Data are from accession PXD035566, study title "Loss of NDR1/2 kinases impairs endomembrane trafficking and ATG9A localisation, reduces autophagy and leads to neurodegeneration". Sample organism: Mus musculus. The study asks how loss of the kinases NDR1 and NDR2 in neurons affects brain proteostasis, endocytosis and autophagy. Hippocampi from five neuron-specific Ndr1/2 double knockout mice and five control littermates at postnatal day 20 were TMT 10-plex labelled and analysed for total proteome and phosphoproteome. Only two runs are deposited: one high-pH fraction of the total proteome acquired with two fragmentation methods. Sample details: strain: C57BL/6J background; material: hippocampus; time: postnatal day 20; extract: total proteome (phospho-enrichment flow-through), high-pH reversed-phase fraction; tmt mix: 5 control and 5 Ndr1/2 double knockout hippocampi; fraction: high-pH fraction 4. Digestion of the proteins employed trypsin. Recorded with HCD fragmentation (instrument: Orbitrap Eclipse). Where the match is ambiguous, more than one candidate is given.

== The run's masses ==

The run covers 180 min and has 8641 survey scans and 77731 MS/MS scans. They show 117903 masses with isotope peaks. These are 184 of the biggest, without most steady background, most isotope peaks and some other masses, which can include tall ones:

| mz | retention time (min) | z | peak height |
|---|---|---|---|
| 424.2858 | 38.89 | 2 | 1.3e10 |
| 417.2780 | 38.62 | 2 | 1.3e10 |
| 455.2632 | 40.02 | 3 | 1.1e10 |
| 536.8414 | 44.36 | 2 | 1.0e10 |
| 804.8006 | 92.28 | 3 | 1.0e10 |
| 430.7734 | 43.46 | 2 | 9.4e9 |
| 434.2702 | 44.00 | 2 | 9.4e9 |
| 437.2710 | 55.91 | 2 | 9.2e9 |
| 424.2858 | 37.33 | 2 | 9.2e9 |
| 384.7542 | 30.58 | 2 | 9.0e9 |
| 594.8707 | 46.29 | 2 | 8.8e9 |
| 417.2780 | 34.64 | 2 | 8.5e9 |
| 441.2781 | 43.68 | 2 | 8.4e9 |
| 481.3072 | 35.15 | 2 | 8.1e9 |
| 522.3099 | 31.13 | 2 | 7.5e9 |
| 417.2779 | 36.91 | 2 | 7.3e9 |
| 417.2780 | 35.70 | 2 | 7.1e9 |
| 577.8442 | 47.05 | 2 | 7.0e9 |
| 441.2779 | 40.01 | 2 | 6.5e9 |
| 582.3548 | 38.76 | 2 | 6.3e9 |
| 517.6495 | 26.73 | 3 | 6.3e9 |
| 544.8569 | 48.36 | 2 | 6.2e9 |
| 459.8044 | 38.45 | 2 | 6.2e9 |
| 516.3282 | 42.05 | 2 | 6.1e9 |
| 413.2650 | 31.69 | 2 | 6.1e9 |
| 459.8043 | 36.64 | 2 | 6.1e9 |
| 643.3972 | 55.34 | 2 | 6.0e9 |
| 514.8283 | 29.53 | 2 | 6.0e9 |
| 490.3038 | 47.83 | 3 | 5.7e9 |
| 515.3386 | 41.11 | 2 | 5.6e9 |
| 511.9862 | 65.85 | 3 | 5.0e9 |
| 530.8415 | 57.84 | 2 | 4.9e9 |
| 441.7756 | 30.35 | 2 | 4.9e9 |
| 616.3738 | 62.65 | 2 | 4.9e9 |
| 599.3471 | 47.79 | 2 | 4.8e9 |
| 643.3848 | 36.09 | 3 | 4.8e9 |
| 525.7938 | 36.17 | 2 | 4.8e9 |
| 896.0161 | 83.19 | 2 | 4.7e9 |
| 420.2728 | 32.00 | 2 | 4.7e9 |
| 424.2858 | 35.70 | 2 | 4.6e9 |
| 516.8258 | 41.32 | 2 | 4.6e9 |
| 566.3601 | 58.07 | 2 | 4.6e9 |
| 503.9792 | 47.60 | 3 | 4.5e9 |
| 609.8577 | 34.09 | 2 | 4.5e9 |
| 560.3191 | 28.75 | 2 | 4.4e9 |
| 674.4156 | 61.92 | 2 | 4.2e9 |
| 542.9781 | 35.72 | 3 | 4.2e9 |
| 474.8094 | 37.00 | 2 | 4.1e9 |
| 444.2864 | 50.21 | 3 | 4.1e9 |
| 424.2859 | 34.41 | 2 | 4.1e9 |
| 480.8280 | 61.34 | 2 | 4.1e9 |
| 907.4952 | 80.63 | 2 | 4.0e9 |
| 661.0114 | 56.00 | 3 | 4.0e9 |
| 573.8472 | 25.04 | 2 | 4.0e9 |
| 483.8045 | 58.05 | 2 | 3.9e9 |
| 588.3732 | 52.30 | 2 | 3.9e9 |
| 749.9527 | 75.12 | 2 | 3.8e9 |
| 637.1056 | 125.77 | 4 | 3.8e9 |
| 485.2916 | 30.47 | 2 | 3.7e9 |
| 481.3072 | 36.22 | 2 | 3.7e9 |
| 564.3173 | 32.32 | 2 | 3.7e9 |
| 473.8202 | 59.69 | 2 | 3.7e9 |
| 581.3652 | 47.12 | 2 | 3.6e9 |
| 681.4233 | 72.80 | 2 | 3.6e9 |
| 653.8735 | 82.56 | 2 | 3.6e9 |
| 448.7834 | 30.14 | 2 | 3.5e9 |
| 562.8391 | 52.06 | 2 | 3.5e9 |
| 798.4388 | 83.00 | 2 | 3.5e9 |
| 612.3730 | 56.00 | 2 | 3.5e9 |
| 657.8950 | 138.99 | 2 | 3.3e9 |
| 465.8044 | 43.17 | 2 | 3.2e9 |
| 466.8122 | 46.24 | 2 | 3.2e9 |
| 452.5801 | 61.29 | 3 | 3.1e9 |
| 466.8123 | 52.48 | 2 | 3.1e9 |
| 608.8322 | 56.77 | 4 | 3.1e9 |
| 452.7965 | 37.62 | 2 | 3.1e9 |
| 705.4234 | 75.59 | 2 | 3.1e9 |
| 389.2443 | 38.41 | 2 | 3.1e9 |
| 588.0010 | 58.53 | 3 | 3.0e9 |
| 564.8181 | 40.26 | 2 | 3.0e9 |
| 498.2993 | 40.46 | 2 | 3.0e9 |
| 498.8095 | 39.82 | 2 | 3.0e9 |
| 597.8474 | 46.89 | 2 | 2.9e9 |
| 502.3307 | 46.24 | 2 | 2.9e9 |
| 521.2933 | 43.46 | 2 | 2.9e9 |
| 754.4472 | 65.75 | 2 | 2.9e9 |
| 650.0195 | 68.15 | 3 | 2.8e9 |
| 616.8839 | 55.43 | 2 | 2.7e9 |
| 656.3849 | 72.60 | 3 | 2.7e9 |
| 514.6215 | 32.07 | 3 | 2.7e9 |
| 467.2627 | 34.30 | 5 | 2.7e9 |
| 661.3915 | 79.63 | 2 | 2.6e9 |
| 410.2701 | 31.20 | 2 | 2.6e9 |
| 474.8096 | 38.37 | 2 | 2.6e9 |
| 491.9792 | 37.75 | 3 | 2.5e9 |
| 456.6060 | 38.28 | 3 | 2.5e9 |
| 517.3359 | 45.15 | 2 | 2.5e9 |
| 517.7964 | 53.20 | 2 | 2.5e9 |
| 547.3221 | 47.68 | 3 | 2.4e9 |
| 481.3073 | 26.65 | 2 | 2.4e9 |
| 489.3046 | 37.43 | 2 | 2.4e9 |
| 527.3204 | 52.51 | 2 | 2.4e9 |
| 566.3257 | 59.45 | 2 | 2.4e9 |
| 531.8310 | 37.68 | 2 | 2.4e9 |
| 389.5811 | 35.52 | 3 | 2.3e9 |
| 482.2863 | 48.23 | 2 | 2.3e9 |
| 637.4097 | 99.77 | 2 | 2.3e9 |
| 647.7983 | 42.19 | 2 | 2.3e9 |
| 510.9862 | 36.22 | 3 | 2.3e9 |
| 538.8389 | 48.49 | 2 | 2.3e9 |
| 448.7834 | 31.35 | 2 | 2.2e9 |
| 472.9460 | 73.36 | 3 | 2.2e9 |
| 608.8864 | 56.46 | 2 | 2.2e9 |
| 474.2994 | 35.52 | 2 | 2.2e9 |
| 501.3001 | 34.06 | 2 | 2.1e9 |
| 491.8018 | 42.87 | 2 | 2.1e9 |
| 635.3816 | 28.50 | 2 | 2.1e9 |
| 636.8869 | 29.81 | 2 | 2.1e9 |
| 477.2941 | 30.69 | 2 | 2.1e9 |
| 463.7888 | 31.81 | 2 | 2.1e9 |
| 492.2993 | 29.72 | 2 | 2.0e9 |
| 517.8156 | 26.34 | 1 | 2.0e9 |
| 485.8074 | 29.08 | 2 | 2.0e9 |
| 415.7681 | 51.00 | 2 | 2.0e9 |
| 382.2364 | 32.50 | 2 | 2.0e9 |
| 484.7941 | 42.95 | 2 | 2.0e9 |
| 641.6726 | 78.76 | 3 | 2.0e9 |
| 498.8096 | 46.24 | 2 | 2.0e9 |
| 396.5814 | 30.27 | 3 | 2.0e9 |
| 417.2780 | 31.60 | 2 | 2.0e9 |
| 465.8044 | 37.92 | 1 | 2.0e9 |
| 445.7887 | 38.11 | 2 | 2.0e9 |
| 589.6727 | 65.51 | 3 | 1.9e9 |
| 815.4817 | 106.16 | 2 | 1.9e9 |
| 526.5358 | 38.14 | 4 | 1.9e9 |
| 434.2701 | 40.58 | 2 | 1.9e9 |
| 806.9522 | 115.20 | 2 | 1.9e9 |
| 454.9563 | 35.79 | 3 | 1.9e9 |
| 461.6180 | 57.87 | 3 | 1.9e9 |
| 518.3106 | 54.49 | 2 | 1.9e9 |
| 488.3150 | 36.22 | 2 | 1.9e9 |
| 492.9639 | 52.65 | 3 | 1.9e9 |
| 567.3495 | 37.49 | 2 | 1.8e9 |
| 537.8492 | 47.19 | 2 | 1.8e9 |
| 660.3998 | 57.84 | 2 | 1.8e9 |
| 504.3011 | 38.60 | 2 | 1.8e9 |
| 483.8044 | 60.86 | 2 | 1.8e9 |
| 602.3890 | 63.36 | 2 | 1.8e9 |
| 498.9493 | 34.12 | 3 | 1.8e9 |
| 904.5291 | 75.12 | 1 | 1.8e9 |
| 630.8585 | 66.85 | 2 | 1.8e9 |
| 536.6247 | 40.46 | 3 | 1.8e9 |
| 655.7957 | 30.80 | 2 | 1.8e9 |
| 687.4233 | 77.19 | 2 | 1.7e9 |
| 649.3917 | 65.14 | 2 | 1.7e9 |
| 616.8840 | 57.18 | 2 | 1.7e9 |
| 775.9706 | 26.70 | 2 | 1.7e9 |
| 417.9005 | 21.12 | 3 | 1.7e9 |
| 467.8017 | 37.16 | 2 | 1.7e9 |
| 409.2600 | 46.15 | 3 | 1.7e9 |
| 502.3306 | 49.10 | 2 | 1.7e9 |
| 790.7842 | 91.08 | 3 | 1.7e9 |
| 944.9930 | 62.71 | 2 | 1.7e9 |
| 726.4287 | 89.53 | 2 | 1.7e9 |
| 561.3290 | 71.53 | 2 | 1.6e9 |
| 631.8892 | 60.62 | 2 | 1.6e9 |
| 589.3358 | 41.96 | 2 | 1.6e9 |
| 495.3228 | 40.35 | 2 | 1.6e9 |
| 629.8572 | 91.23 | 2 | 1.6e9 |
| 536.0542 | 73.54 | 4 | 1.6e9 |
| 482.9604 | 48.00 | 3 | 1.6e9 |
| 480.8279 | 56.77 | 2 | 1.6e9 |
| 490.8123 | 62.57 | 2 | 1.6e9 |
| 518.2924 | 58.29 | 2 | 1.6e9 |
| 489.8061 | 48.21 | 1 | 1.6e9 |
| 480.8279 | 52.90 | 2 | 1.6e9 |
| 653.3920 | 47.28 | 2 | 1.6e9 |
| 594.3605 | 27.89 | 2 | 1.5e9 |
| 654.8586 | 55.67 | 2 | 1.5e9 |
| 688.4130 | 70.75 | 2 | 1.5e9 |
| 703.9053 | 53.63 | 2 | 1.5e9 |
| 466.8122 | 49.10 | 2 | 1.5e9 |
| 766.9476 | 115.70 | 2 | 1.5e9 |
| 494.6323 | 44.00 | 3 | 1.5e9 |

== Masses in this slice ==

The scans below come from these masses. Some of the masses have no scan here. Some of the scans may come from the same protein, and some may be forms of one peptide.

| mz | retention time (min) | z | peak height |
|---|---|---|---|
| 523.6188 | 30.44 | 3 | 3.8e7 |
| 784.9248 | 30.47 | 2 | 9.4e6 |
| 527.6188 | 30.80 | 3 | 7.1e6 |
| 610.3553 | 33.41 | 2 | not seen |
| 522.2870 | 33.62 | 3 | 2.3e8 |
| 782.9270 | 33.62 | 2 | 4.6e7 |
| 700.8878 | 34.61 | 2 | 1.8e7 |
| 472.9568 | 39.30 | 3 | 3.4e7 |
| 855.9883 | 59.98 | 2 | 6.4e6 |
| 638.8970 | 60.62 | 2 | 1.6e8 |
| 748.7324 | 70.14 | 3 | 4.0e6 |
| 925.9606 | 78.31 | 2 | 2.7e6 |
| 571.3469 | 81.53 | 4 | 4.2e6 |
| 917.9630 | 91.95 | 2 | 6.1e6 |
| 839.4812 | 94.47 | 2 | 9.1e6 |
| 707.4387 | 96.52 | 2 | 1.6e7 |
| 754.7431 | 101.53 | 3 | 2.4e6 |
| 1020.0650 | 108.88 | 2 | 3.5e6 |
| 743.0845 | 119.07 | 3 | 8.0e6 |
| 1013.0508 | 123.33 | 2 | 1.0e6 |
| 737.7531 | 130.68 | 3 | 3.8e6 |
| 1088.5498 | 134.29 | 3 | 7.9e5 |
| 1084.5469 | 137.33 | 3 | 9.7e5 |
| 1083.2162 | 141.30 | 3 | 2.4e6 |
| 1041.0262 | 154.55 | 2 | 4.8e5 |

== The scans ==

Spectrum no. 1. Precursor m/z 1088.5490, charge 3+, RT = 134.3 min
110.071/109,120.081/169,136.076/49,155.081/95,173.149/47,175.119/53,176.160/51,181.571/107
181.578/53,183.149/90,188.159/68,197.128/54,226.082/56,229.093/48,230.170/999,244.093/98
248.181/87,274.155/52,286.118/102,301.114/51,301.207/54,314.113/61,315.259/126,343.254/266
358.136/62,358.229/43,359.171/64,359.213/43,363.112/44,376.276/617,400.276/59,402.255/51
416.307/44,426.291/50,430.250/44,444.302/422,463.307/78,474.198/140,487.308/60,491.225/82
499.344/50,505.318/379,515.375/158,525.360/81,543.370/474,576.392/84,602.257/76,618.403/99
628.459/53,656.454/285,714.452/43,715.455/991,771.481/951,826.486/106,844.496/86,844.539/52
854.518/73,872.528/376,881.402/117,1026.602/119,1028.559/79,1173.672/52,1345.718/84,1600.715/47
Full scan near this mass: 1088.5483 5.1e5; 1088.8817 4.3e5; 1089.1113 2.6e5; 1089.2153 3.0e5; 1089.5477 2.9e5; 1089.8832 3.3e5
Candidate: [TMT6plex]-LTVIDTPGFGDQINNENC[Carbamidomethyl]W[Oxidation]EPIEK[TMT6plex] (medium, 70%)
Ion assignments:
376.276  y1
505.318  y2
618.403  y3
715.455  y4
358.229  y4^2+
844.496  y5
343.254  b1
444.302  b2
543.370  b3
656.454  b4
771.481  b5
872.528  b6
1026.602  b8
1173.672  b9
1345.718  b11
487.308  y2-H2O
826.486  y5-H2O
1028.559  y6-H2O
426.291  b2-H2O
525.360  b3-H2O
854.518  b6-H2O
315.259  a1
416.307  a2
515.375  a3
628.459  a4
844.539  a6
155.081  internal-PG
229.093  internal-NN
244.093  internal-DQ
301.114  internal-GDQ
358.136  internal-NNE
359.171  internal-PGFG
363.112  internal-C[Carbamidomethyl]W[Oxidation]
474.198  internal-PGFGD
602.257  internal-PGFGDQ
120.081  F immonium
230.170  intact tag

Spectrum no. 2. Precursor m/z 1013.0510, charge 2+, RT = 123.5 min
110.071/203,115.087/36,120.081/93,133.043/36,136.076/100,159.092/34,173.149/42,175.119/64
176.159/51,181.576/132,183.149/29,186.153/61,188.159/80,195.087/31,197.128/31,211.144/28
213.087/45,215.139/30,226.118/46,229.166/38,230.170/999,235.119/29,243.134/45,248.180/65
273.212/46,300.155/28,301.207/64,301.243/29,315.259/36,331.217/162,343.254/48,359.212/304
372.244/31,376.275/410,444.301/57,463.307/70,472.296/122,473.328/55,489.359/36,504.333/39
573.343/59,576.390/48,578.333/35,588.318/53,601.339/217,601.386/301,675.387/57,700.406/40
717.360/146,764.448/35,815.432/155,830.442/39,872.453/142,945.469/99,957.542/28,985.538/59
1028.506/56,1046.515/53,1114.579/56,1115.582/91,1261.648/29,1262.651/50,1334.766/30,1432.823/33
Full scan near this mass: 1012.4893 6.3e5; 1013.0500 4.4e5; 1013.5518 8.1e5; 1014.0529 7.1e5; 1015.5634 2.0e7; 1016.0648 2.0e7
Candidate: [TMT6plex]-ELEVN[Deamidated]GIEFYPQK[TMT6plex] (high, 99%)
Ion assignments:
376.275  y1
504.333  y2
601.386  y3
764.448  y4
359.212  b1
472.296  b2
601.339  b3
700.406  b4
815.432  b5
872.453  b6
985.538  b7
1114.579  b8
1261.648  b9
331.217  a1
444.301  a2
573.343  a3
957.542  a7
215.139  internal-LE-CO
226.118  internal-PQ
243.134  internal-LE
300.155  internal-GIE
120.081  F immonium
136.076  Y immonium
230.170  intact tag

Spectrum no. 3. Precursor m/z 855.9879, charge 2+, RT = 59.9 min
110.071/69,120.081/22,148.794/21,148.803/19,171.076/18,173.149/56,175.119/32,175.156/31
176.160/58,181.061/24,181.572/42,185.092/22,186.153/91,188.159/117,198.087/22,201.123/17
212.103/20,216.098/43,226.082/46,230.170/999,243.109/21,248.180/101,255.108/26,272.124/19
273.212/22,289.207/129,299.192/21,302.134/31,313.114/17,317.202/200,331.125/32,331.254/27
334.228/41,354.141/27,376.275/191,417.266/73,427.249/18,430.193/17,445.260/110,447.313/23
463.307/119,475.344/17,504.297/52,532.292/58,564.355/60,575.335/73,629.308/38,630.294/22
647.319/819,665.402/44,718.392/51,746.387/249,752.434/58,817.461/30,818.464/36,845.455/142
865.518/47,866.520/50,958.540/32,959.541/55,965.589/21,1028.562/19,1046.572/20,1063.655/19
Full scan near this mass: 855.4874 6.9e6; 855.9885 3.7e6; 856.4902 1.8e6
Candidate: [TMT6plex]-SQSDVVLSTTSK[TMT6plex] with an M+1 precursor (fairly high, 90%)
Ion assignments:
376.275  y1
463.307  y2
564.355  y3
665.402  y4
752.434  y5
865.518  y6
1063.655  y8
317.202  b1
445.260  b2
532.292  b3
647.319  b4
746.387  b5
845.455  b6
958.540  b7
427.249  b2-H2O
629.308  b4-H2O
630.294  b4-NH3
289.207  a1
417.266  a2
504.297  a3
718.392  a5
817.461  a6
198.087  internal-QS-H2O
201.123  internal-LS
216.098  internal-QS
302.134  internal-SDV
313.114  internal-QSD-H2O
331.125  internal-QSD
430.193  internal-QSDV
230.170  intact tag
818.464  a6 M+1
866.520  y6 M+1
959.541  b7 M+1

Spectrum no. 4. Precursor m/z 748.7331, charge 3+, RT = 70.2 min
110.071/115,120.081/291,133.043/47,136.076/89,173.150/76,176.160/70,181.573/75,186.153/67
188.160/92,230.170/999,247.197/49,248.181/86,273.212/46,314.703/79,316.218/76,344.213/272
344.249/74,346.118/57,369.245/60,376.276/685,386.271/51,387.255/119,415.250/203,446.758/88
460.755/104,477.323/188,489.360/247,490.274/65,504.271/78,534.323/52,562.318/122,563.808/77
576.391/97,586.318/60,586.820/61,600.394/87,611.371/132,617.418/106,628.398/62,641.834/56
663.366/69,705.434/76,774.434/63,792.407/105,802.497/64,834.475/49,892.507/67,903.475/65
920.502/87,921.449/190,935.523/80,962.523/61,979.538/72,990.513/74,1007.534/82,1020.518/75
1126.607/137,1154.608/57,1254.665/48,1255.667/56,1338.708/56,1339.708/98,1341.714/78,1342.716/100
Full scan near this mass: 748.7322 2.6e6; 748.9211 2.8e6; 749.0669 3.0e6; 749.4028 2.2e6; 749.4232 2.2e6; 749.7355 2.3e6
Candidate: [TMT6plex]-RLEYESFQC[Carbamidomethyl]GQQIK[TMT6plex] (high, 99%)
Ion assignments:
376.276  y1
489.360  y2
617.418  y3
802.497  y5
962.523  y6
386.271  b1
628.398  b3
314.703  b3^2+
920.502  b5
460.755  b5^2+
1007.534  b6
504.271  b6^2+
1154.608  b7
641.834  b8^2+
921.449  y13-NH3^2+
611.371  b3-NH3
774.434  b4-NH3
903.475  b5-NH3
990.513  b6-NH3
892.507  a5
979.538  a6
1126.607  a7
346.118  internal-QC[Carbamidomethyl]G
120.081  F immonium
133.043  C(cam) immonium
136.076  Y immonium
230.170  intact tag
Further peaks fit a co-eluting peptide: [TMT6plex]-NAFTEEVTK[TMT6plex] (2+), giving b2 415.250, y2 477.323, b3 562.318, y3 576.391, b4 663.366, y4 705.434, b5 792.407, y5 834.475, y6 935.523, b7 1020.518

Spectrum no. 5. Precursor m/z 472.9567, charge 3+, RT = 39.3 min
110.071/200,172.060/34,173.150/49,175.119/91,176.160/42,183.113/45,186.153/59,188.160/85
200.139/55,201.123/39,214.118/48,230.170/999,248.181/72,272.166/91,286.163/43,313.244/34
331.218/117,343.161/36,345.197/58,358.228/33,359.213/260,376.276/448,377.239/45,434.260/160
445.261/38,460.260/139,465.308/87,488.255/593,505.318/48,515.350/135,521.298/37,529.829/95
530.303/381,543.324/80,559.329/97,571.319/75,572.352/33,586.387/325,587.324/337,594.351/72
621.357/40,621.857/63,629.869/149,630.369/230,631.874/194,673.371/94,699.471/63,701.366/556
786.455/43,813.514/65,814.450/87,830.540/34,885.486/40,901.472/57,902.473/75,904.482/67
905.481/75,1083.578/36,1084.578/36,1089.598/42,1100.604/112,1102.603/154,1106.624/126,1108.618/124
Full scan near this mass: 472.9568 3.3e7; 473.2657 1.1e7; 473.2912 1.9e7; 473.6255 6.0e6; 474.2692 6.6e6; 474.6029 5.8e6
Candidate: [TMT6plex]-EEVNIARK[TMT6plex] (high, 99%)
Ion assignments:
376.276  y1
830.540  y5
465.308  y6^2+
529.829  y7^2+
359.213  b1
488.255  b2
587.324  b3
701.366  b4
814.450  b5
885.486  b6
521.298  b7^2+
515.350  y2-NH3
586.387  y3-NH3
699.471  y4-NH3
813.514  y5-NH3
331.218  a1
460.260  a2
559.329  a3
673.371  a4
786.455  a5
214.118  internal-VN
343.161  internal-EVN
230.170  intact tag

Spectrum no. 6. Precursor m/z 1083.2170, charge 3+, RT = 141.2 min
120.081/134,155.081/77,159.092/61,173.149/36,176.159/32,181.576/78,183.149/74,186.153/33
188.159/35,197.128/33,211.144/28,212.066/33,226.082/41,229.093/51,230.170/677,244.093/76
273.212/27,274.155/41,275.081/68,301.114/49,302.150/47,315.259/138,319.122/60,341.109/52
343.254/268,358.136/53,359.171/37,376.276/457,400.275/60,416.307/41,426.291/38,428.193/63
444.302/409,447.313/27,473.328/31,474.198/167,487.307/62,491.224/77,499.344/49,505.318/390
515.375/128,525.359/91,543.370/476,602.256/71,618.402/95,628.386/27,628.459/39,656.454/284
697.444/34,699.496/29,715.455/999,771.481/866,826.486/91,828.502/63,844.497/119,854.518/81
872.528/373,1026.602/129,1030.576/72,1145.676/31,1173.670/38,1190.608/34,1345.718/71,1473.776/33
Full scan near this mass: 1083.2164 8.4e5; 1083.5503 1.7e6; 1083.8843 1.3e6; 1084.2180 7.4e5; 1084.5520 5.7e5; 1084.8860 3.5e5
Candidate: [TMT6plex]-LTVIDTPGFGDQINNENC[Carbamidomethyl]WEPIEK[TMT6plex] (high, 99%)
Ion assignments:
376.276  y1
505.318  y2
618.402  y3
715.455  y4
844.497  y5
1030.576  y6
1190.608  y7
343.254  b1
444.302  b2
543.370  b3
656.454  b4
771.481  b5
872.528  b6
1026.602  b8
1173.670  b9
1345.718  b11
1473.776  b12
487.307  y2-H2O
697.444  y4-H2O
826.486  y5-H2O
426.291  b2-H2O
525.359  b3-H2O
854.518  b6-H2O
315.259  a1
416.307  a2
515.375  a3
628.459  a4
1145.676  a9
155.081  internal-PG
183.149  internal-PI-CO
211.144  internal-PI
229.093  internal-NN
244.093  internal-DQ
275.081  internal-NC[Carbamidomethyl]
301.114  internal-GDQ
302.150  internal-PGF
358.136  internal-NNE
359.171  internal-PGFG
474.198  internal-PGFGD
602.256  internal-PGFGDQ
120.081  F immonium
159.092  W immonium
230.170  intact tag

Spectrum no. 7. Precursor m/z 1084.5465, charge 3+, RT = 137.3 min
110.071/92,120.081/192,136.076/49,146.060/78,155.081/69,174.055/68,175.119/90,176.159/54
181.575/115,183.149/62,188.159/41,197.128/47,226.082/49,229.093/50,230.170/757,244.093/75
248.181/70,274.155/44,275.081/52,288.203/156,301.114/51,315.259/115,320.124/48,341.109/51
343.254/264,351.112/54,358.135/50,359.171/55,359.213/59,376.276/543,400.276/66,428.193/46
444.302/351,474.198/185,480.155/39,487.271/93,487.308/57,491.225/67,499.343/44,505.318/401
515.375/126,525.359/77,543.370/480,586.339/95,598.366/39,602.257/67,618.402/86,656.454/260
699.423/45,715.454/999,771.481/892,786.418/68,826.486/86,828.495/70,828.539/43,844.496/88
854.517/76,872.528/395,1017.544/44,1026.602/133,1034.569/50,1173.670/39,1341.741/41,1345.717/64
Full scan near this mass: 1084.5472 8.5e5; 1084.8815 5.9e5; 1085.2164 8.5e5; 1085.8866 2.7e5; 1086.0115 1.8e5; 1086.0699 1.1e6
Against scan 6, the neutral mass is about 3.99 Da heavier. Recurring here: that scan's b8, b9, b11, y1, y2, y3, y4 and y5. Moved by the same mass: scan 6's y6 to 1034.569.
Candidate: [TMT6plex]-LTVIDTPGFGDQINNENC[Carbamidomethyl]W[Trp->Kynurenin]EPIEK[TMT6plex] (fairly high, 90%)
Ion assignments:
376.276  y1
505.318  y2
618.402  y3
715.454  y4
844.496  y5
1034.569  y6
343.254  b1
444.302  b2
543.370  b3
656.454  b4
771.481  b5
872.528  b6
1026.602  b8
1173.670  b9
1345.717  b11
487.308  y2-H2O
826.486  y5-H2O
1017.544  y6-NH3
525.359  b3-H2O
854.517  b6-H2O
315.259  a1
515.375  a3
155.081  internal-PG
229.093  internal-NN
244.093  internal-DQ
275.081  internal-NC[Carbamidomethyl]
301.114  internal-GDQ
320.124  internal-W[Trp->Kynurenin]E
351.112  internal-C[Carbamidomethyl]W[Trp->Kynurenin]
358.135  internal-NNE
359.171  internal-PGFG
474.198  internal-PGFGD
480.155  internal-C[Carbamidomethyl]W[Trp->Kynurenin]E
602.257  internal-PGFGDQ
120.081  F immonium
230.170  intact tag

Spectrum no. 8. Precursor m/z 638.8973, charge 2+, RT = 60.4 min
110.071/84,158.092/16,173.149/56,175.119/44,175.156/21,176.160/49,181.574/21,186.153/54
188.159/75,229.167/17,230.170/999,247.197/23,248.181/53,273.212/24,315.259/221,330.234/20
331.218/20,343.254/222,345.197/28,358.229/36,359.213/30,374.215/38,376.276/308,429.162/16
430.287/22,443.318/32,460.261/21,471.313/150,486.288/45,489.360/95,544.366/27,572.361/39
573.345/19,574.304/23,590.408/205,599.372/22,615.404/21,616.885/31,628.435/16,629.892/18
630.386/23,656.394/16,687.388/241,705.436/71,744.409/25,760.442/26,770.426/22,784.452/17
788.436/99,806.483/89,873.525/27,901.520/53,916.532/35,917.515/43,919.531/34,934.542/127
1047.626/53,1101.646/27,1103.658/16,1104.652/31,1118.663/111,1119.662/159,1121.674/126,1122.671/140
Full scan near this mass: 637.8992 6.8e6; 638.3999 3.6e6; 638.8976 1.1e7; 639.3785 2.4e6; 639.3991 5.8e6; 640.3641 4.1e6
Candidate: [TMT6plex]-IQTDTLK[TMT6plex] (high, 99%)
Ion assignments:
376.276  y1
489.360  y2
590.408  y3
705.436  y4
806.483  y5
934.542  y6
343.254  b1
471.313  b2
572.361  b3
687.388  b4
788.436  b5
901.520  b6
916.532  y6-H2O
917.515  y6-NH3
770.426  b5-H2O
315.259  a1
443.318  a2
544.366  a3
760.442  a5
873.525  a6
629.892  prec-H2O^2+
630.386  prec-NH3^2+
230.170  intact tag

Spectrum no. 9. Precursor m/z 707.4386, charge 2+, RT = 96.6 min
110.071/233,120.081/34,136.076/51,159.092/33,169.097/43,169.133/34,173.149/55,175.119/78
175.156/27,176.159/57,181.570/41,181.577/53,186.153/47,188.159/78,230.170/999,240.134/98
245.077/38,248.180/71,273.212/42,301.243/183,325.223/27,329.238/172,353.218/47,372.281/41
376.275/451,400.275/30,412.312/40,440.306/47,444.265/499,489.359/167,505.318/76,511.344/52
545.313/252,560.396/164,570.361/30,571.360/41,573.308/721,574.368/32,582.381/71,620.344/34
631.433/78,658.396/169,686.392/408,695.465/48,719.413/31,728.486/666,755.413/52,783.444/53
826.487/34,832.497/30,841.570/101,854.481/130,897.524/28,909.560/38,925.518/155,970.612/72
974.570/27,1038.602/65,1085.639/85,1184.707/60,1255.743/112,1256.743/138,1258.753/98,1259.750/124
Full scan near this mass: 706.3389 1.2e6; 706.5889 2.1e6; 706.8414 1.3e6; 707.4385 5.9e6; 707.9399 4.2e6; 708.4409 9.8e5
Candidate: [TMT6plex]-VDELPAALK[TMT6plex] (high, 99%)
Ion assignments:
376.275  y1
489.359  y2
560.396  y3
631.433  y4
728.486  y5
841.570  y6
970.612  y7
1085.639  y8
329.238  b1
444.265  b2
573.308  b3
686.392  b4
783.444  b5
854.481  b6
925.518  b7
1038.602  b8
301.243  a1
545.313  a3
658.396  a4
826.487  a6
897.524  a7
169.097  internal-PA
240.134  internal-PAA
245.077  internal-DE
353.218  internal-LPAA
230.170  intact tag

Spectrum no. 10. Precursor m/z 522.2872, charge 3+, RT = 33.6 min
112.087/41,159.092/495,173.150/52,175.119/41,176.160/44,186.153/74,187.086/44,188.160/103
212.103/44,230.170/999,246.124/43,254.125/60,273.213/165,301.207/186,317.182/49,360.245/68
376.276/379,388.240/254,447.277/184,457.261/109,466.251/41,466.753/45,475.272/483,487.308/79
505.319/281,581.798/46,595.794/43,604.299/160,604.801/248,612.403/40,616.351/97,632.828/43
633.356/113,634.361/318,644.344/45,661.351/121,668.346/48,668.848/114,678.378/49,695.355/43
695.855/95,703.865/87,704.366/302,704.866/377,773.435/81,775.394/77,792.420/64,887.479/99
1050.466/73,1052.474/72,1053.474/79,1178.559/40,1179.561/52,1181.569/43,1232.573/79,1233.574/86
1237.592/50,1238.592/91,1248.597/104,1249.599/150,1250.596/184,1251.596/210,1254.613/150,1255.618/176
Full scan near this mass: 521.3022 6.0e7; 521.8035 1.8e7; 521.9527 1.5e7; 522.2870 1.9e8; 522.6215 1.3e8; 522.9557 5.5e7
Candidate: [TMT6plex]-ASSWNREEK[TMT6plex] (high, 99%)
Ion assignments:
376.276  y1
505.319  y2
634.361  y3
632.828  y8^2+
301.207  b1
388.240  b2
475.272  b3
661.351  b4
775.394  b5
466.251  b6^2+
487.308  y2-H2O
616.351  y3-H2O
773.435  y4-NH3
887.479  y5-NH3
457.261  b3-H2O
273.213  a1
360.245  a2
447.277  a3
633.356  a4
112.087  R-NH3 immonium
159.092  W immonium
230.170  intact tag
466.753  b6^2+ M+1

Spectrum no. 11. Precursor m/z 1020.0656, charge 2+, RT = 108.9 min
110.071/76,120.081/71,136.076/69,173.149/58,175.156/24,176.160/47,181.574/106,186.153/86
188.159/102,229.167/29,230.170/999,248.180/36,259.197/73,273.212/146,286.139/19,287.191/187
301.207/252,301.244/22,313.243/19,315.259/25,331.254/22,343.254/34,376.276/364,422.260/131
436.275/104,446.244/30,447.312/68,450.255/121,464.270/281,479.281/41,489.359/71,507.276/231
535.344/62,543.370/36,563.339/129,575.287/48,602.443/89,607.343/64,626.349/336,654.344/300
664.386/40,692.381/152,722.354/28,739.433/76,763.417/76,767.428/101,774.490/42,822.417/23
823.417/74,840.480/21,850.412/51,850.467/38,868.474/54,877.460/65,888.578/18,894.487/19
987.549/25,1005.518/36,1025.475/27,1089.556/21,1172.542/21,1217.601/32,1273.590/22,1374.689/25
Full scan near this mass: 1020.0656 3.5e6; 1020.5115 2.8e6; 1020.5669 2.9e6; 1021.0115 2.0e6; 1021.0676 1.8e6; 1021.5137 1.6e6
Candidate: [TMT6plex]-AYVEANQM[Oxidation]LGDLIK[TMT6plex] (high, 99%)
Ion assignments:
376.276  y1
489.359  y2
602.443  y3
774.490  y5
301.207  b1
464.270  b2
563.339  b3
692.381  b4
763.417  b5
877.460  b6
1005.518  b7
273.212  a1
436.275  a2
535.344  a3
664.386  a4
286.139  internal-LGD
136.076  Y immonium
230.170  intact tag
Further peaks fit a co-eluting peptide: [TMT6plex]-GYGFITFSDSEC[Carbamidomethyl]AK[TMT6plex] (2+), giving y2 447.312, b2 450.255, b3 507.276, y3 607.343, b4 654.344, b5 767.428, y5 823.417, b6 868.474, y7 1025.475, y8 1172.542, b9 1217.601, y9 1273.590

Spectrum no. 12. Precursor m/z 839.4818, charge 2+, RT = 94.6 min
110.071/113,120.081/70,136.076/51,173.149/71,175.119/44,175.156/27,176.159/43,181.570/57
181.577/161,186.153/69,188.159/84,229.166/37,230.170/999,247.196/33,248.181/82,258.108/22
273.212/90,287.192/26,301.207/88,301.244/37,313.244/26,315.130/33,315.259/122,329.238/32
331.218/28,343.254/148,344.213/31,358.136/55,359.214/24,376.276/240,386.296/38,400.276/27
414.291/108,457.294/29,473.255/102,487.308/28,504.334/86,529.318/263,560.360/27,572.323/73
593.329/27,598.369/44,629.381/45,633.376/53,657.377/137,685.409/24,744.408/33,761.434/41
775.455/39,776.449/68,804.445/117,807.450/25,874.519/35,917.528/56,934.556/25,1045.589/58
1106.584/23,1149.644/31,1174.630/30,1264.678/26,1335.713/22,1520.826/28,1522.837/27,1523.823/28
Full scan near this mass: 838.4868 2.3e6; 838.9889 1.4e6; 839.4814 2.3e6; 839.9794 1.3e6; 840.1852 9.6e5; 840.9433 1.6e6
Candidate: [TMT6plex]-LADQFLQEQK[TMT6plex] (high, 99%)
Ion assignments:
376.276  y1
504.334  y2
633.376  y3
761.434  y4
874.519  y5
1149.644  y7
1264.678  y8
1335.713  y9
343.254  b1
414.291  b2
529.318  b3
657.377  b4
804.445  b5
917.528  b6
1045.589  b7
1174.630  b8
487.308  y2-NH3
744.408  y4-NH3
315.259  a1
386.296  a2
629.381  a4
776.449  a5
315.130  internal-ADQ
120.081  F immonium
230.170  intact tag

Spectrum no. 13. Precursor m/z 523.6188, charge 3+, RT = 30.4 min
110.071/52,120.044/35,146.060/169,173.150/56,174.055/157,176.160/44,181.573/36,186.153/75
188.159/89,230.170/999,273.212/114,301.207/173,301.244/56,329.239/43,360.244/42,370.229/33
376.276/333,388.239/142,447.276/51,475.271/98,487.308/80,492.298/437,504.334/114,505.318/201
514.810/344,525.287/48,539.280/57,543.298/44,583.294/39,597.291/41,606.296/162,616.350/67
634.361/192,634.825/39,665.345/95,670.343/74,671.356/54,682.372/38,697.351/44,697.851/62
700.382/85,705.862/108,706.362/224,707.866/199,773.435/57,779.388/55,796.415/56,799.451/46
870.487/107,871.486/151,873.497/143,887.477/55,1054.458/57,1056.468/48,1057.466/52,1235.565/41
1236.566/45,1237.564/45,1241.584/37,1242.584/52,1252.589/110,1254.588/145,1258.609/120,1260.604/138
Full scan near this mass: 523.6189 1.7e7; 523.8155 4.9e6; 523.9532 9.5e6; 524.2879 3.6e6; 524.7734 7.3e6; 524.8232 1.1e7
Compared with scan 10, the neutral mass is about 3.99 Da heavier. The peaks in common include that scan's b1, b2, b3, y1, y2 and y3. Shifted by that mass, divided by the ion's charge: scan 10's b4 to 665.345, b5 to 779.388, y8^2+ to 634.825.
Candidate: [TMT6plex]-ASSW[Trp->Kynurenin]NREEK[TMT6plex] (fairly high, 90%)
Ion assignments:
376.276  y1
505.318  y2
634.361  y3
634.825  y8^2+
301.207  b1
388.239  b2
475.271  b3
665.345  b4
779.388  b5
597.291  b8^2+
487.308  y2-H2O
616.350  y3-H2O
773.435  y4-NH3
887.477  y5-NH3
539.280  y6-NH3^2+
370.229  b2-H2O
273.212  a1
360.244  a2
447.276  a3
230.170  intact tag

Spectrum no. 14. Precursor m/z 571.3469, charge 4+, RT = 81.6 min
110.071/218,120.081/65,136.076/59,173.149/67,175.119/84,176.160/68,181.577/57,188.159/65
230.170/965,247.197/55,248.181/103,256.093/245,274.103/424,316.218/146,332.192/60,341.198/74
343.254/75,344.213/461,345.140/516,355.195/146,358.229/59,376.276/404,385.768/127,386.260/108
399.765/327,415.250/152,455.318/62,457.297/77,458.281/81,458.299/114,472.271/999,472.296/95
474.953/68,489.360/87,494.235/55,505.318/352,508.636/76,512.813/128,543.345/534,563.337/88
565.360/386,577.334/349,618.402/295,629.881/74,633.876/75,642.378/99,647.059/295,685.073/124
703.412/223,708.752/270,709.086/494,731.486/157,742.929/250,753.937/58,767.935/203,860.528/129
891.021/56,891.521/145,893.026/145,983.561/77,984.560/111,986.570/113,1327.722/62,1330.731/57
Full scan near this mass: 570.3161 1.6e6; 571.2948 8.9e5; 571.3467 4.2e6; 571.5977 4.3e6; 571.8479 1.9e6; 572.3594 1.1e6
Candidate: [TMT6plex]-NPK[TMT6plex]PEELREIIEK[TMT6plex] (high, 99%)
Ion assignments:
376.276  y1
505.318  y2
618.402  y3
731.486  y4
860.528  y5
565.360  y7^2+
629.881  y8^2+
742.929  y10^2+
647.059  y12^3+
344.213  b1
399.765  b3^2+
512.813  b5^2+
577.334  b6^2+
633.876  b7^2+
474.953  b8^3+
703.412  b8-NH3^2+
767.935  b9-NH3^2+
316.218  a1
230.170  intact tag

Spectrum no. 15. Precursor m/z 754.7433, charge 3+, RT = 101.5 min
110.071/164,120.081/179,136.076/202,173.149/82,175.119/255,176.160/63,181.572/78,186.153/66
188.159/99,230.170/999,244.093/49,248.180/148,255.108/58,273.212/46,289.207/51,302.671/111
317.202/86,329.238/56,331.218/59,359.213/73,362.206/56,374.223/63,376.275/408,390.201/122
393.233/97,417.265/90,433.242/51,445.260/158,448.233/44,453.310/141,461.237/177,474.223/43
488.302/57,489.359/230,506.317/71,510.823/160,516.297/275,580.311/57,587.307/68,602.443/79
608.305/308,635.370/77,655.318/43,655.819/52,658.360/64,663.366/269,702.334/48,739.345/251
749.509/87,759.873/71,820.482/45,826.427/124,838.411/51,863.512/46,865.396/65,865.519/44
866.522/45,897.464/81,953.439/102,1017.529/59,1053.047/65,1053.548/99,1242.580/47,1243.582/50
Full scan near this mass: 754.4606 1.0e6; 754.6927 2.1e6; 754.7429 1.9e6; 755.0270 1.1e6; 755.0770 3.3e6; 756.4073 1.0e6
Candidate: [TMT6plex]-SGAAFYATEDDRFILK[TMT6plex] (high, 99%)
Ion assignments:
376.275  y1
489.359  y2
602.443  y3
749.509  y4
453.310  y5^2+
510.823  y6^2+
317.202  b1
374.223  b2
445.260  b3
516.297  b4
663.366  b5
826.427  b6
897.464  b7
1242.580  b10
289.207  a1
417.265  a3
488.302  a4
635.370  a5
120.081  F immonium
136.076  Y immonium
230.170  intact tag
1243.582  b10 M+1

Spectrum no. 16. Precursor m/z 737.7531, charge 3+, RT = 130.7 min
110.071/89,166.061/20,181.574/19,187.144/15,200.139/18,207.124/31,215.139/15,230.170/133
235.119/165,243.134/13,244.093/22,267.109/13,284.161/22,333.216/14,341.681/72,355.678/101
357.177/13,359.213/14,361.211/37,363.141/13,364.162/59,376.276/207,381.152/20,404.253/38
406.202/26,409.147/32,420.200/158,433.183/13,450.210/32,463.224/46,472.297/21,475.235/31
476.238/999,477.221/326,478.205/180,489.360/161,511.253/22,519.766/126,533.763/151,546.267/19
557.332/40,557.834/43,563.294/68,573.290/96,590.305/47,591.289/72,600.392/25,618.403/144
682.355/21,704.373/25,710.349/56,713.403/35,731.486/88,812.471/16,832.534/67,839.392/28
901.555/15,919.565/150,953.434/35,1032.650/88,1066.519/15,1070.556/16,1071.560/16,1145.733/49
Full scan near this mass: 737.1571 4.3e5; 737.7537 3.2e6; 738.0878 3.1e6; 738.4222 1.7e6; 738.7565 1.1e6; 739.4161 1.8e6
Candidate: [TMT6plex]-MDPHENILLSTLEIK[TMT6plex] (high, 99%)
Ion assignments:
376.276  y1
489.360  y2
618.403  y3
731.486  y4
832.534  y5
919.565  y6
1032.650  y7
1145.733  y8
361.211  b1
476.238  b2
573.290  b3
710.349  b4
355.678  b4^2+
839.392  b5
420.200  b5^2+
953.434  b6
477.221  b6^2+
1066.519  b7
533.763  b7^2+
590.305  b8^2+
600.392  y3-H2O
901.555  y6-H2O
333.216  a1
682.355  a4
187.144  internal-TL-CO
207.124  internal-PH-CO
215.139  internal-TL
235.119  internal-PH
243.134  internal-LE
244.093  internal-EN
267.109  internal-HE
357.177  internal-ENI
363.141  internal-HEN-H2O
364.162  internal-PHE
381.152  internal-HEN
478.205  internal-PHEN
591.289  internal-PHENI
704.373  internal-PHENIL
110.071  H immonium
230.170  intact tag

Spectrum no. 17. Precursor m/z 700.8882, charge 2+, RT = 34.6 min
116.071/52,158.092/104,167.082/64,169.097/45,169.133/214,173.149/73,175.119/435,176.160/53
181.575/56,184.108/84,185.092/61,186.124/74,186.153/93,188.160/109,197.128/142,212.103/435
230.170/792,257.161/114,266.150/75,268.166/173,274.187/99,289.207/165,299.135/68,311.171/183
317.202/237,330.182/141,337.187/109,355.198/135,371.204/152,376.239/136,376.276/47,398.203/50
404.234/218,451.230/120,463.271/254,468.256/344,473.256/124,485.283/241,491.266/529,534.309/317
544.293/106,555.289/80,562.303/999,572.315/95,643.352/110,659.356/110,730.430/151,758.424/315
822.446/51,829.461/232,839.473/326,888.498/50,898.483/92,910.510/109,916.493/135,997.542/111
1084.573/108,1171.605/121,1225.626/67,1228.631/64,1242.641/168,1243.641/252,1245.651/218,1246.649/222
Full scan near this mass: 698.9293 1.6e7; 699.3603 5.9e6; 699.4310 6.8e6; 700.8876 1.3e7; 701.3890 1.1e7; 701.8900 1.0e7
Candidate: [TMT6plex]-SSSAPVASPNVR (high, 99%)
Ion assignments:
175.119  y1
274.187  y2
485.283  y4
572.315  y5
643.352  y6
839.473  y8
910.510  y9
997.542  y10
1084.573  y11
317.202  b1
404.234  b2
491.266  b3
562.303  b4
659.356  b5
758.424  b6
829.461  b7
916.493  b8
158.092  y1-NH3
257.161  y2-NH3
371.204  y3-NH3
468.256  y4-NH3
555.289  y5-NH3
822.446  y8-NH3
473.256  b3-H2O
544.293  b4-H2O
898.483  b8-H2O
289.207  a1
376.239  a2
463.271  a3
534.309  a4
730.430  a6
888.498  a8
167.082  internal-SP-H2O
169.097  internal-AP
169.133  internal-PV-CO
184.108  internal-PN-CO
185.092  internal-SP
197.128  internal-PV
212.103  internal-PN
268.166  internal-APV
299.135  internal-SPN
311.171  internal-PNV
355.198  internal-SAPV
398.203  internal-SPNV
230.170  intact tag

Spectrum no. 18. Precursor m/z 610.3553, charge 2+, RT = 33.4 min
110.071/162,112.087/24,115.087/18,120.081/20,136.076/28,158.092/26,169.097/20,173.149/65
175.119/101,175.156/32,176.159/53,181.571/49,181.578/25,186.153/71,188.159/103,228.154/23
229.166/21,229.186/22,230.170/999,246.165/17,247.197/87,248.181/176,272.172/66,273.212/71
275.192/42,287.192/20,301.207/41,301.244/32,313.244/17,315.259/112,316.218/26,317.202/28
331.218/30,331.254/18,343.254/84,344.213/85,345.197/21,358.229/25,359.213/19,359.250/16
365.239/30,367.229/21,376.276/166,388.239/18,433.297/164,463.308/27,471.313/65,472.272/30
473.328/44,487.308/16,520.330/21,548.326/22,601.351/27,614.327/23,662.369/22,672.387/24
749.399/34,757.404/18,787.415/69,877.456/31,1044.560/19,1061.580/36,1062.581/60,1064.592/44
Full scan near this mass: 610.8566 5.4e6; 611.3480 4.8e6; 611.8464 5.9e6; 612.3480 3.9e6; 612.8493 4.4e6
Candidate: [TMT6plex]-IQSNDGK[TMT6plex] (high, 99%)
Ion assignments:
376.276  y1
433.297  y2
548.326  y3
662.369  y4
749.399  y5
877.456  y6
343.254  b1
471.313  b2
672.387  b4
787.415  b5
359.250  y1-NH3
315.259  a1
601.351  prec-H2O^2+
230.170  intact tag

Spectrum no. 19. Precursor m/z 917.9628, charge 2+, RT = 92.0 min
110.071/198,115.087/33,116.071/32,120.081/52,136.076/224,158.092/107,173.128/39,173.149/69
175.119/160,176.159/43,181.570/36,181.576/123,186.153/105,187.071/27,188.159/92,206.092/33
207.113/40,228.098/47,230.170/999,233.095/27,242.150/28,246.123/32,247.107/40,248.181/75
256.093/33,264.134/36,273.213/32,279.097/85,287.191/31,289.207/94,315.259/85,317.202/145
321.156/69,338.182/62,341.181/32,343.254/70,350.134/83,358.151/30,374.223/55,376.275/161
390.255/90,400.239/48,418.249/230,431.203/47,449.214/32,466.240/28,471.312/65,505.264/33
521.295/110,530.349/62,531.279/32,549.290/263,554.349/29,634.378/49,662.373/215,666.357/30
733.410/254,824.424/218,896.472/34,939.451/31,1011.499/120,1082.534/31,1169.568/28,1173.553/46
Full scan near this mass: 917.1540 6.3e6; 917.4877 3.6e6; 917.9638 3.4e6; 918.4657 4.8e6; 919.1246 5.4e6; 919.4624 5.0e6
Candidate: [TMT6plex]-STMLAYDASSIQYR (high, 99%)
Ion assignments:
175.119  y1
338.182  y2
466.240  y3
666.357  y5
824.424  y7
939.451  y8
1173.553  y10
317.202  b1
418.249  b2
549.290  b3
662.373  b4
733.410  b5
896.472  b6
1011.499  b7
1082.534  b8
1169.568  b9
158.092  y1-NH3
321.156  y2-NH3
449.214  y3-NH3
400.239  b2-H2O
531.279  b3-H2O
289.207  a1
390.255  a2
521.295  a3
634.378  a4
187.071  internal-DA
233.095  internal-TM
242.150  internal-IQ
279.097  internal-YD
350.134  internal-AYD
136.076  Y immonium
230.170  intact tag

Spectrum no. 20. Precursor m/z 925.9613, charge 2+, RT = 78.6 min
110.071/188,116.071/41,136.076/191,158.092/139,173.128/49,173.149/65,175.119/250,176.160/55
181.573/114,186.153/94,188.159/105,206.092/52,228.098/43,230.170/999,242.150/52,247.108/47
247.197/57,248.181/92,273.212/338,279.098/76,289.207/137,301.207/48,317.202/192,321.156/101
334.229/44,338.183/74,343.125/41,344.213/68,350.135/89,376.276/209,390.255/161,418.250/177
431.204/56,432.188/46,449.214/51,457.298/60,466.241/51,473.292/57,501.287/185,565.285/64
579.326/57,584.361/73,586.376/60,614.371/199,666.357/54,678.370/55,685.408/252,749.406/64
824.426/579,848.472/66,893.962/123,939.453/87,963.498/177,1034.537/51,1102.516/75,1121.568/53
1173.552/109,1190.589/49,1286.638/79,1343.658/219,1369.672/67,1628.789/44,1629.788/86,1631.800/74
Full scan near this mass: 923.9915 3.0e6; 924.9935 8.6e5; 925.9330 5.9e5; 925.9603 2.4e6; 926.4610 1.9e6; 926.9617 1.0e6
Against scan 19, the neutral mass is about 16.00 Da heavier. Recurring here: that scan's b2, y1, y2, y3, y5, y7, y8 and y10. Moved by the same mass: that scan's b3 to 565.285, b4 to 678.370, b5 to 749.406.
Candidate: [TMT6plex]-STM[Oxidation]LAYDASSIQYR (high, 99%)
Ion assignments:
175.119  y1
338.183  y2
466.241  y3
579.326  y4
666.357  y5
824.426  y7
939.453  y8
1102.516  y9
1173.552  y10
1286.638  y11
317.202  b1
418.250  b2
565.285  b3
678.370  b4
749.406  b5
158.092  y1-NH3
321.156  y2-NH3
449.214  y3-NH3
1369.672  y12-CH4SO
501.287  b3-CH4SO
614.371  b4-CH4SO
685.408  b5-CH4SO
848.472  b6-CH4SO
963.498  b7-CH4SO
1034.537  b8-CH4SO
1121.568  b9-CH4SO
289.207  a1
390.255  a2
893.962  prec-CH4SO^2+
350.135  internal-AYD
136.076  Y immonium
230.170  intact tag

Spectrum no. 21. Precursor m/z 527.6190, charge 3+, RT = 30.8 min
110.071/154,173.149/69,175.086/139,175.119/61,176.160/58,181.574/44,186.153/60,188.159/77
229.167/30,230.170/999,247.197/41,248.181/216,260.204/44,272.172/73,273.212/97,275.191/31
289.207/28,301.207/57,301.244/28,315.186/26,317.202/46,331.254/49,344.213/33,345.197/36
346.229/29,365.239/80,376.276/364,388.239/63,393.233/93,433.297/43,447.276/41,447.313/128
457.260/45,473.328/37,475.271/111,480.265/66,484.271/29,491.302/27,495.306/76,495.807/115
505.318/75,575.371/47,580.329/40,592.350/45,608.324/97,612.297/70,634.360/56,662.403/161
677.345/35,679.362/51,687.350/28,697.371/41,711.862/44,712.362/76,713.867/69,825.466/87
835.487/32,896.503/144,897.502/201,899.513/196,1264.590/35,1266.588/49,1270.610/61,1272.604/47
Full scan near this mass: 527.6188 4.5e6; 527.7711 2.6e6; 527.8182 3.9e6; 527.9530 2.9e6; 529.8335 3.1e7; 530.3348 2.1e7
Relative to scan 10, this peptide measures about 16.00 Da heavier. Recurring here: that scan's b1, b2, b3, y1, y2 and y3. Shifted by that mass: that scan's b4 to 677.345.
Candidate: [TMT6plex]-ASSW[Oxidation]NREEK[TMT6plex] (fairly high, 90%)
Ion assignments:
376.276  y1
505.318  y2
634.360  y3
301.207  b1
388.239  b2
475.271  b3
677.345  b4
457.260  b3-H2O
273.212  a1
447.276  a3
230.170  intact tag

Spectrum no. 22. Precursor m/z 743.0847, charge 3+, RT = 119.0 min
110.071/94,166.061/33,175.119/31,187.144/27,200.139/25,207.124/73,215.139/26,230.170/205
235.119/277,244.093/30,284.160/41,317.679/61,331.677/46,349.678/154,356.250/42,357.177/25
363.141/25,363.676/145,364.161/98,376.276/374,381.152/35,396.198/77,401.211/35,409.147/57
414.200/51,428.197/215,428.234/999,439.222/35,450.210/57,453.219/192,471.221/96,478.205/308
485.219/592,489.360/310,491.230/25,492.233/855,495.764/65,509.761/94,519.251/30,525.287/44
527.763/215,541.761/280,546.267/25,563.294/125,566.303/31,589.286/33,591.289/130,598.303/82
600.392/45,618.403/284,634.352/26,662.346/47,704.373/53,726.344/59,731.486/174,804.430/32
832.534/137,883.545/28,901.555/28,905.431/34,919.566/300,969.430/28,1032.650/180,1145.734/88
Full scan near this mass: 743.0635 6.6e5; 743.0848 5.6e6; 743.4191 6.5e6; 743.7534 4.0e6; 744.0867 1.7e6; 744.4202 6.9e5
Against scan 16, the neutral mass is about 15.99 Da heavier. Shared peaks include that scan's y1, y2, y3, y4, y5, y6, y7 and y8. Shifted by that mass, divided by the ion's charge: scan 16's b2 to 492.233, b3 to 589.286, b4 to 726.344, b4^2+ to 363.676, b5^2+ to 428.197.
Candidate: [TMT6plex]-M[Oxidation]DPHENILLSTLEIK[TMT6plex] (high, 99%)
Ion assignments:
376.276  y1
489.360  y2
618.403  y3
731.486  y4
832.534  y5
919.566  y6
1032.650  y7
1145.734  y8
492.233  b2
589.286  b3
726.344  b4
363.676  b4^2+
428.197  b5^2+
969.430  b6
485.219  b6^2+
541.761  b7^2+
598.303  b8^2+
600.392  y3-H2O
901.555  y6-H2O
428.234  b2-CH4SO
525.287  b3-CH4SO
662.346  b4-CH4SO
905.431  b6-CH4SO
187.144  internal-TL-CO
207.124  internal-PH-CO
215.139  internal-TL
235.119  internal-PH
244.093  internal-EN
357.177  internal-ENI
363.141  internal-HEN-H2O
364.161  internal-PHE
381.152  internal-HEN
478.205  internal-PHEN
591.289  internal-PHENI
704.373  internal-PHENIL
110.071  H immonium
230.170  intact tag

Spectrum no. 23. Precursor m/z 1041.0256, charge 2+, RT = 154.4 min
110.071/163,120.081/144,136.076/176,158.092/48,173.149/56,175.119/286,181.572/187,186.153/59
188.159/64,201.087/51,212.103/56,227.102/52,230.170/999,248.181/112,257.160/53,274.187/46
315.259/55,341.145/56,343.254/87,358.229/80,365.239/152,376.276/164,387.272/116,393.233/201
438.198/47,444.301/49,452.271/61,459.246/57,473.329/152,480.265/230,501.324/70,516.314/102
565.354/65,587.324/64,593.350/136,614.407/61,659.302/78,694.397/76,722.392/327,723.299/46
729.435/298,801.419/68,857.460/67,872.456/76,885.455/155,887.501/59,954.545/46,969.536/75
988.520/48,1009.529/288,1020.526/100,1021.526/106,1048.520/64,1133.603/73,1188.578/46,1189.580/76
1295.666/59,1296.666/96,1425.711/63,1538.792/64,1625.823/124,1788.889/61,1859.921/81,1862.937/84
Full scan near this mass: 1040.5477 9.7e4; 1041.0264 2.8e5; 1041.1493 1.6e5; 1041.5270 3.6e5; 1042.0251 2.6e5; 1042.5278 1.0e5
Candidate: [TMT6plex]-YSLEYYM[Oxidation]GLAEELVR (high, 99%)
Ion assignments:
175.119  y1
274.187  y2
387.272  y3
516.314  y4
393.233  b1
480.265  b2
593.350  b3
722.392  b4
885.455  b5
1048.520  b6
158.092  y1-NH3
257.160  y2-NH3
969.536  y9-CH4SO
1295.666  y11-CH4SO
1188.578  b8-CH4SO
365.239  a1
452.271  a2
565.354  a3
694.397  a4
857.460  a5
1020.526  a6
136.076  Y immonium
230.170  intact tag
1021.526  a6 M+1

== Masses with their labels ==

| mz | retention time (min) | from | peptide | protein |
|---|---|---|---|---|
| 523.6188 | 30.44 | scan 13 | [TMT6plex]-ASSW[Trp->Kynurenin]NREEK[TMT6plex] | Septin3 |
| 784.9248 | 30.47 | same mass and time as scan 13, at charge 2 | [TMT6plex]-ASSW[Trp->Kynurenin]NREEK[TMT6plex] | Septin3 |
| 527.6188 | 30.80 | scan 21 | [TMT6plex]-ASSW[Oxidation]NREEK[TMT6plex] | Septin3 |
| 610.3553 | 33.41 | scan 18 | [TMT6plex]-IQSNDGK[TMT6plex] | Golm2 |
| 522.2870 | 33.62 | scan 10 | [TMT6plex]-ASSWNREEK[TMT6plex] | Septin3 |
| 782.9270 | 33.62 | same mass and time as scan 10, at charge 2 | [TMT6plex]-ASSWNREEK[TMT6plex] | Septin3 |
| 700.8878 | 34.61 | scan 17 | [TMT6plex]-SSSAPVASPNVR | Pc |
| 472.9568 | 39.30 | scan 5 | [TMT6plex]-EEVNIARK[TMT6plex] | Septin3 |
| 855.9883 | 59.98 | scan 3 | [TMT6plex]-SQSDVVLSTTSK[TMT6plex] with an M+1 precursor | Aftph |
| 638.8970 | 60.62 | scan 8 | [TMT6plex]-IQTDTLK[TMT6plex] | Golm2 |
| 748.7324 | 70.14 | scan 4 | [TMT6plex]-RLEYESFQC[Carbamidomethyl]GQQIK[TMT6plex] | Golm2 |
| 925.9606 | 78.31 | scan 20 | [TMT6plex]-STM[Oxidation]LAYDASSIQYR | Gabrb2 |
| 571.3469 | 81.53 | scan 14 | [TMT6plex]-NPK[TMT6plex]PEELREIIEK[TMT6plex] | Pals1 |
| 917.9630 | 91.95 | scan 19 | [TMT6plex]-STMLAYDASSIQYR | Gabrb2 |
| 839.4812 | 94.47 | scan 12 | [TMT6plex]-LADQFLQEQK[TMT6plex] | Golm2 |
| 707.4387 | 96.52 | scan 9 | [TMT6plex]-VDELPAALK[TMT6plex] | Golm2 |
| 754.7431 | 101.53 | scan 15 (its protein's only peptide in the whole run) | [TMT6plex]-SGAAFYATEDDRFILK[TMT6plex] | Pikfyve (rests on one peptide) |
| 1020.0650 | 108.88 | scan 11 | [TMT6plex]-AYVEANQM[Oxidation]LGDLIK[TMT6plex] | Pc |
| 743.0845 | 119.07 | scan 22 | [TMT6plex]-M[Oxidation]DPHENILLSTLEIK[TMT6plex] | Gabrb2 |
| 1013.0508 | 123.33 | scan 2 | [TMT6plex]-ELEVN[Deamidated]GIEFYPQK[TMT6plex] | Septin3 |
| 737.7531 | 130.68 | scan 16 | [TMT6plex]-MDPHENILLSTLEIK[TMT6plex] | Gabrb2 |
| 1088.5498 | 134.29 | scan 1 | [TMT6plex]-LTVIDTPGFGDQINNENC[Carbamidomethyl]W[Oxidation]EPIEK[TMT6plex] (uncertain) | Septin3, if the peptide is right |
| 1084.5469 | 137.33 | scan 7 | [TMT6plex]-LTVIDTPGFGDQINNENC[Carbamidomethyl]W[Trp->Kynurenin]EPIEK[TMT6plex] | Septin3 |
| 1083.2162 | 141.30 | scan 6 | [TMT6plex]-LTVIDTPGFGDQINNENC[Carbamidomethyl]WEPIEK[TMT6plex] | Septin3 |
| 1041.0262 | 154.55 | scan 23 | [TMT6plex]-YSLEYYM[Oxidation]GLAEELVR | Pc |

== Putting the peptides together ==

- Scans 2, 5, 6, 7, 10, 13 and 21: 4 peptides of Neuronal-specific septin-3 (Septin3, Q9Z1S5). These scans cover residues 90-98, 121-144, 156-163 and 227-239 of its 350 residues. Scan 1 may belong here too.
- Scans 4, 8, 9, 12 and 18: 5 peptides of Protein GOLM2 (Golm2, Q6P2L7). These scans cover residues 157-170, 183-192, 197-203, 261-269 and 335-341 of its 435 residues.
- Scans 11, 17 and 23: 3 peptides of Pyruvate carboxylase, mitochondrial (Pc, Q05920). These scans cover residues 19-30, 718-732 and 893-906 of its 1178 residues.
- Scans 16, 19, 20 and 22: 2 peptides of Gamma-aminobutyric acid receptor subunit beta-2 (Gabrb2, P63137). These scans cover residues 398-412 and 429-442 of its 512 residues.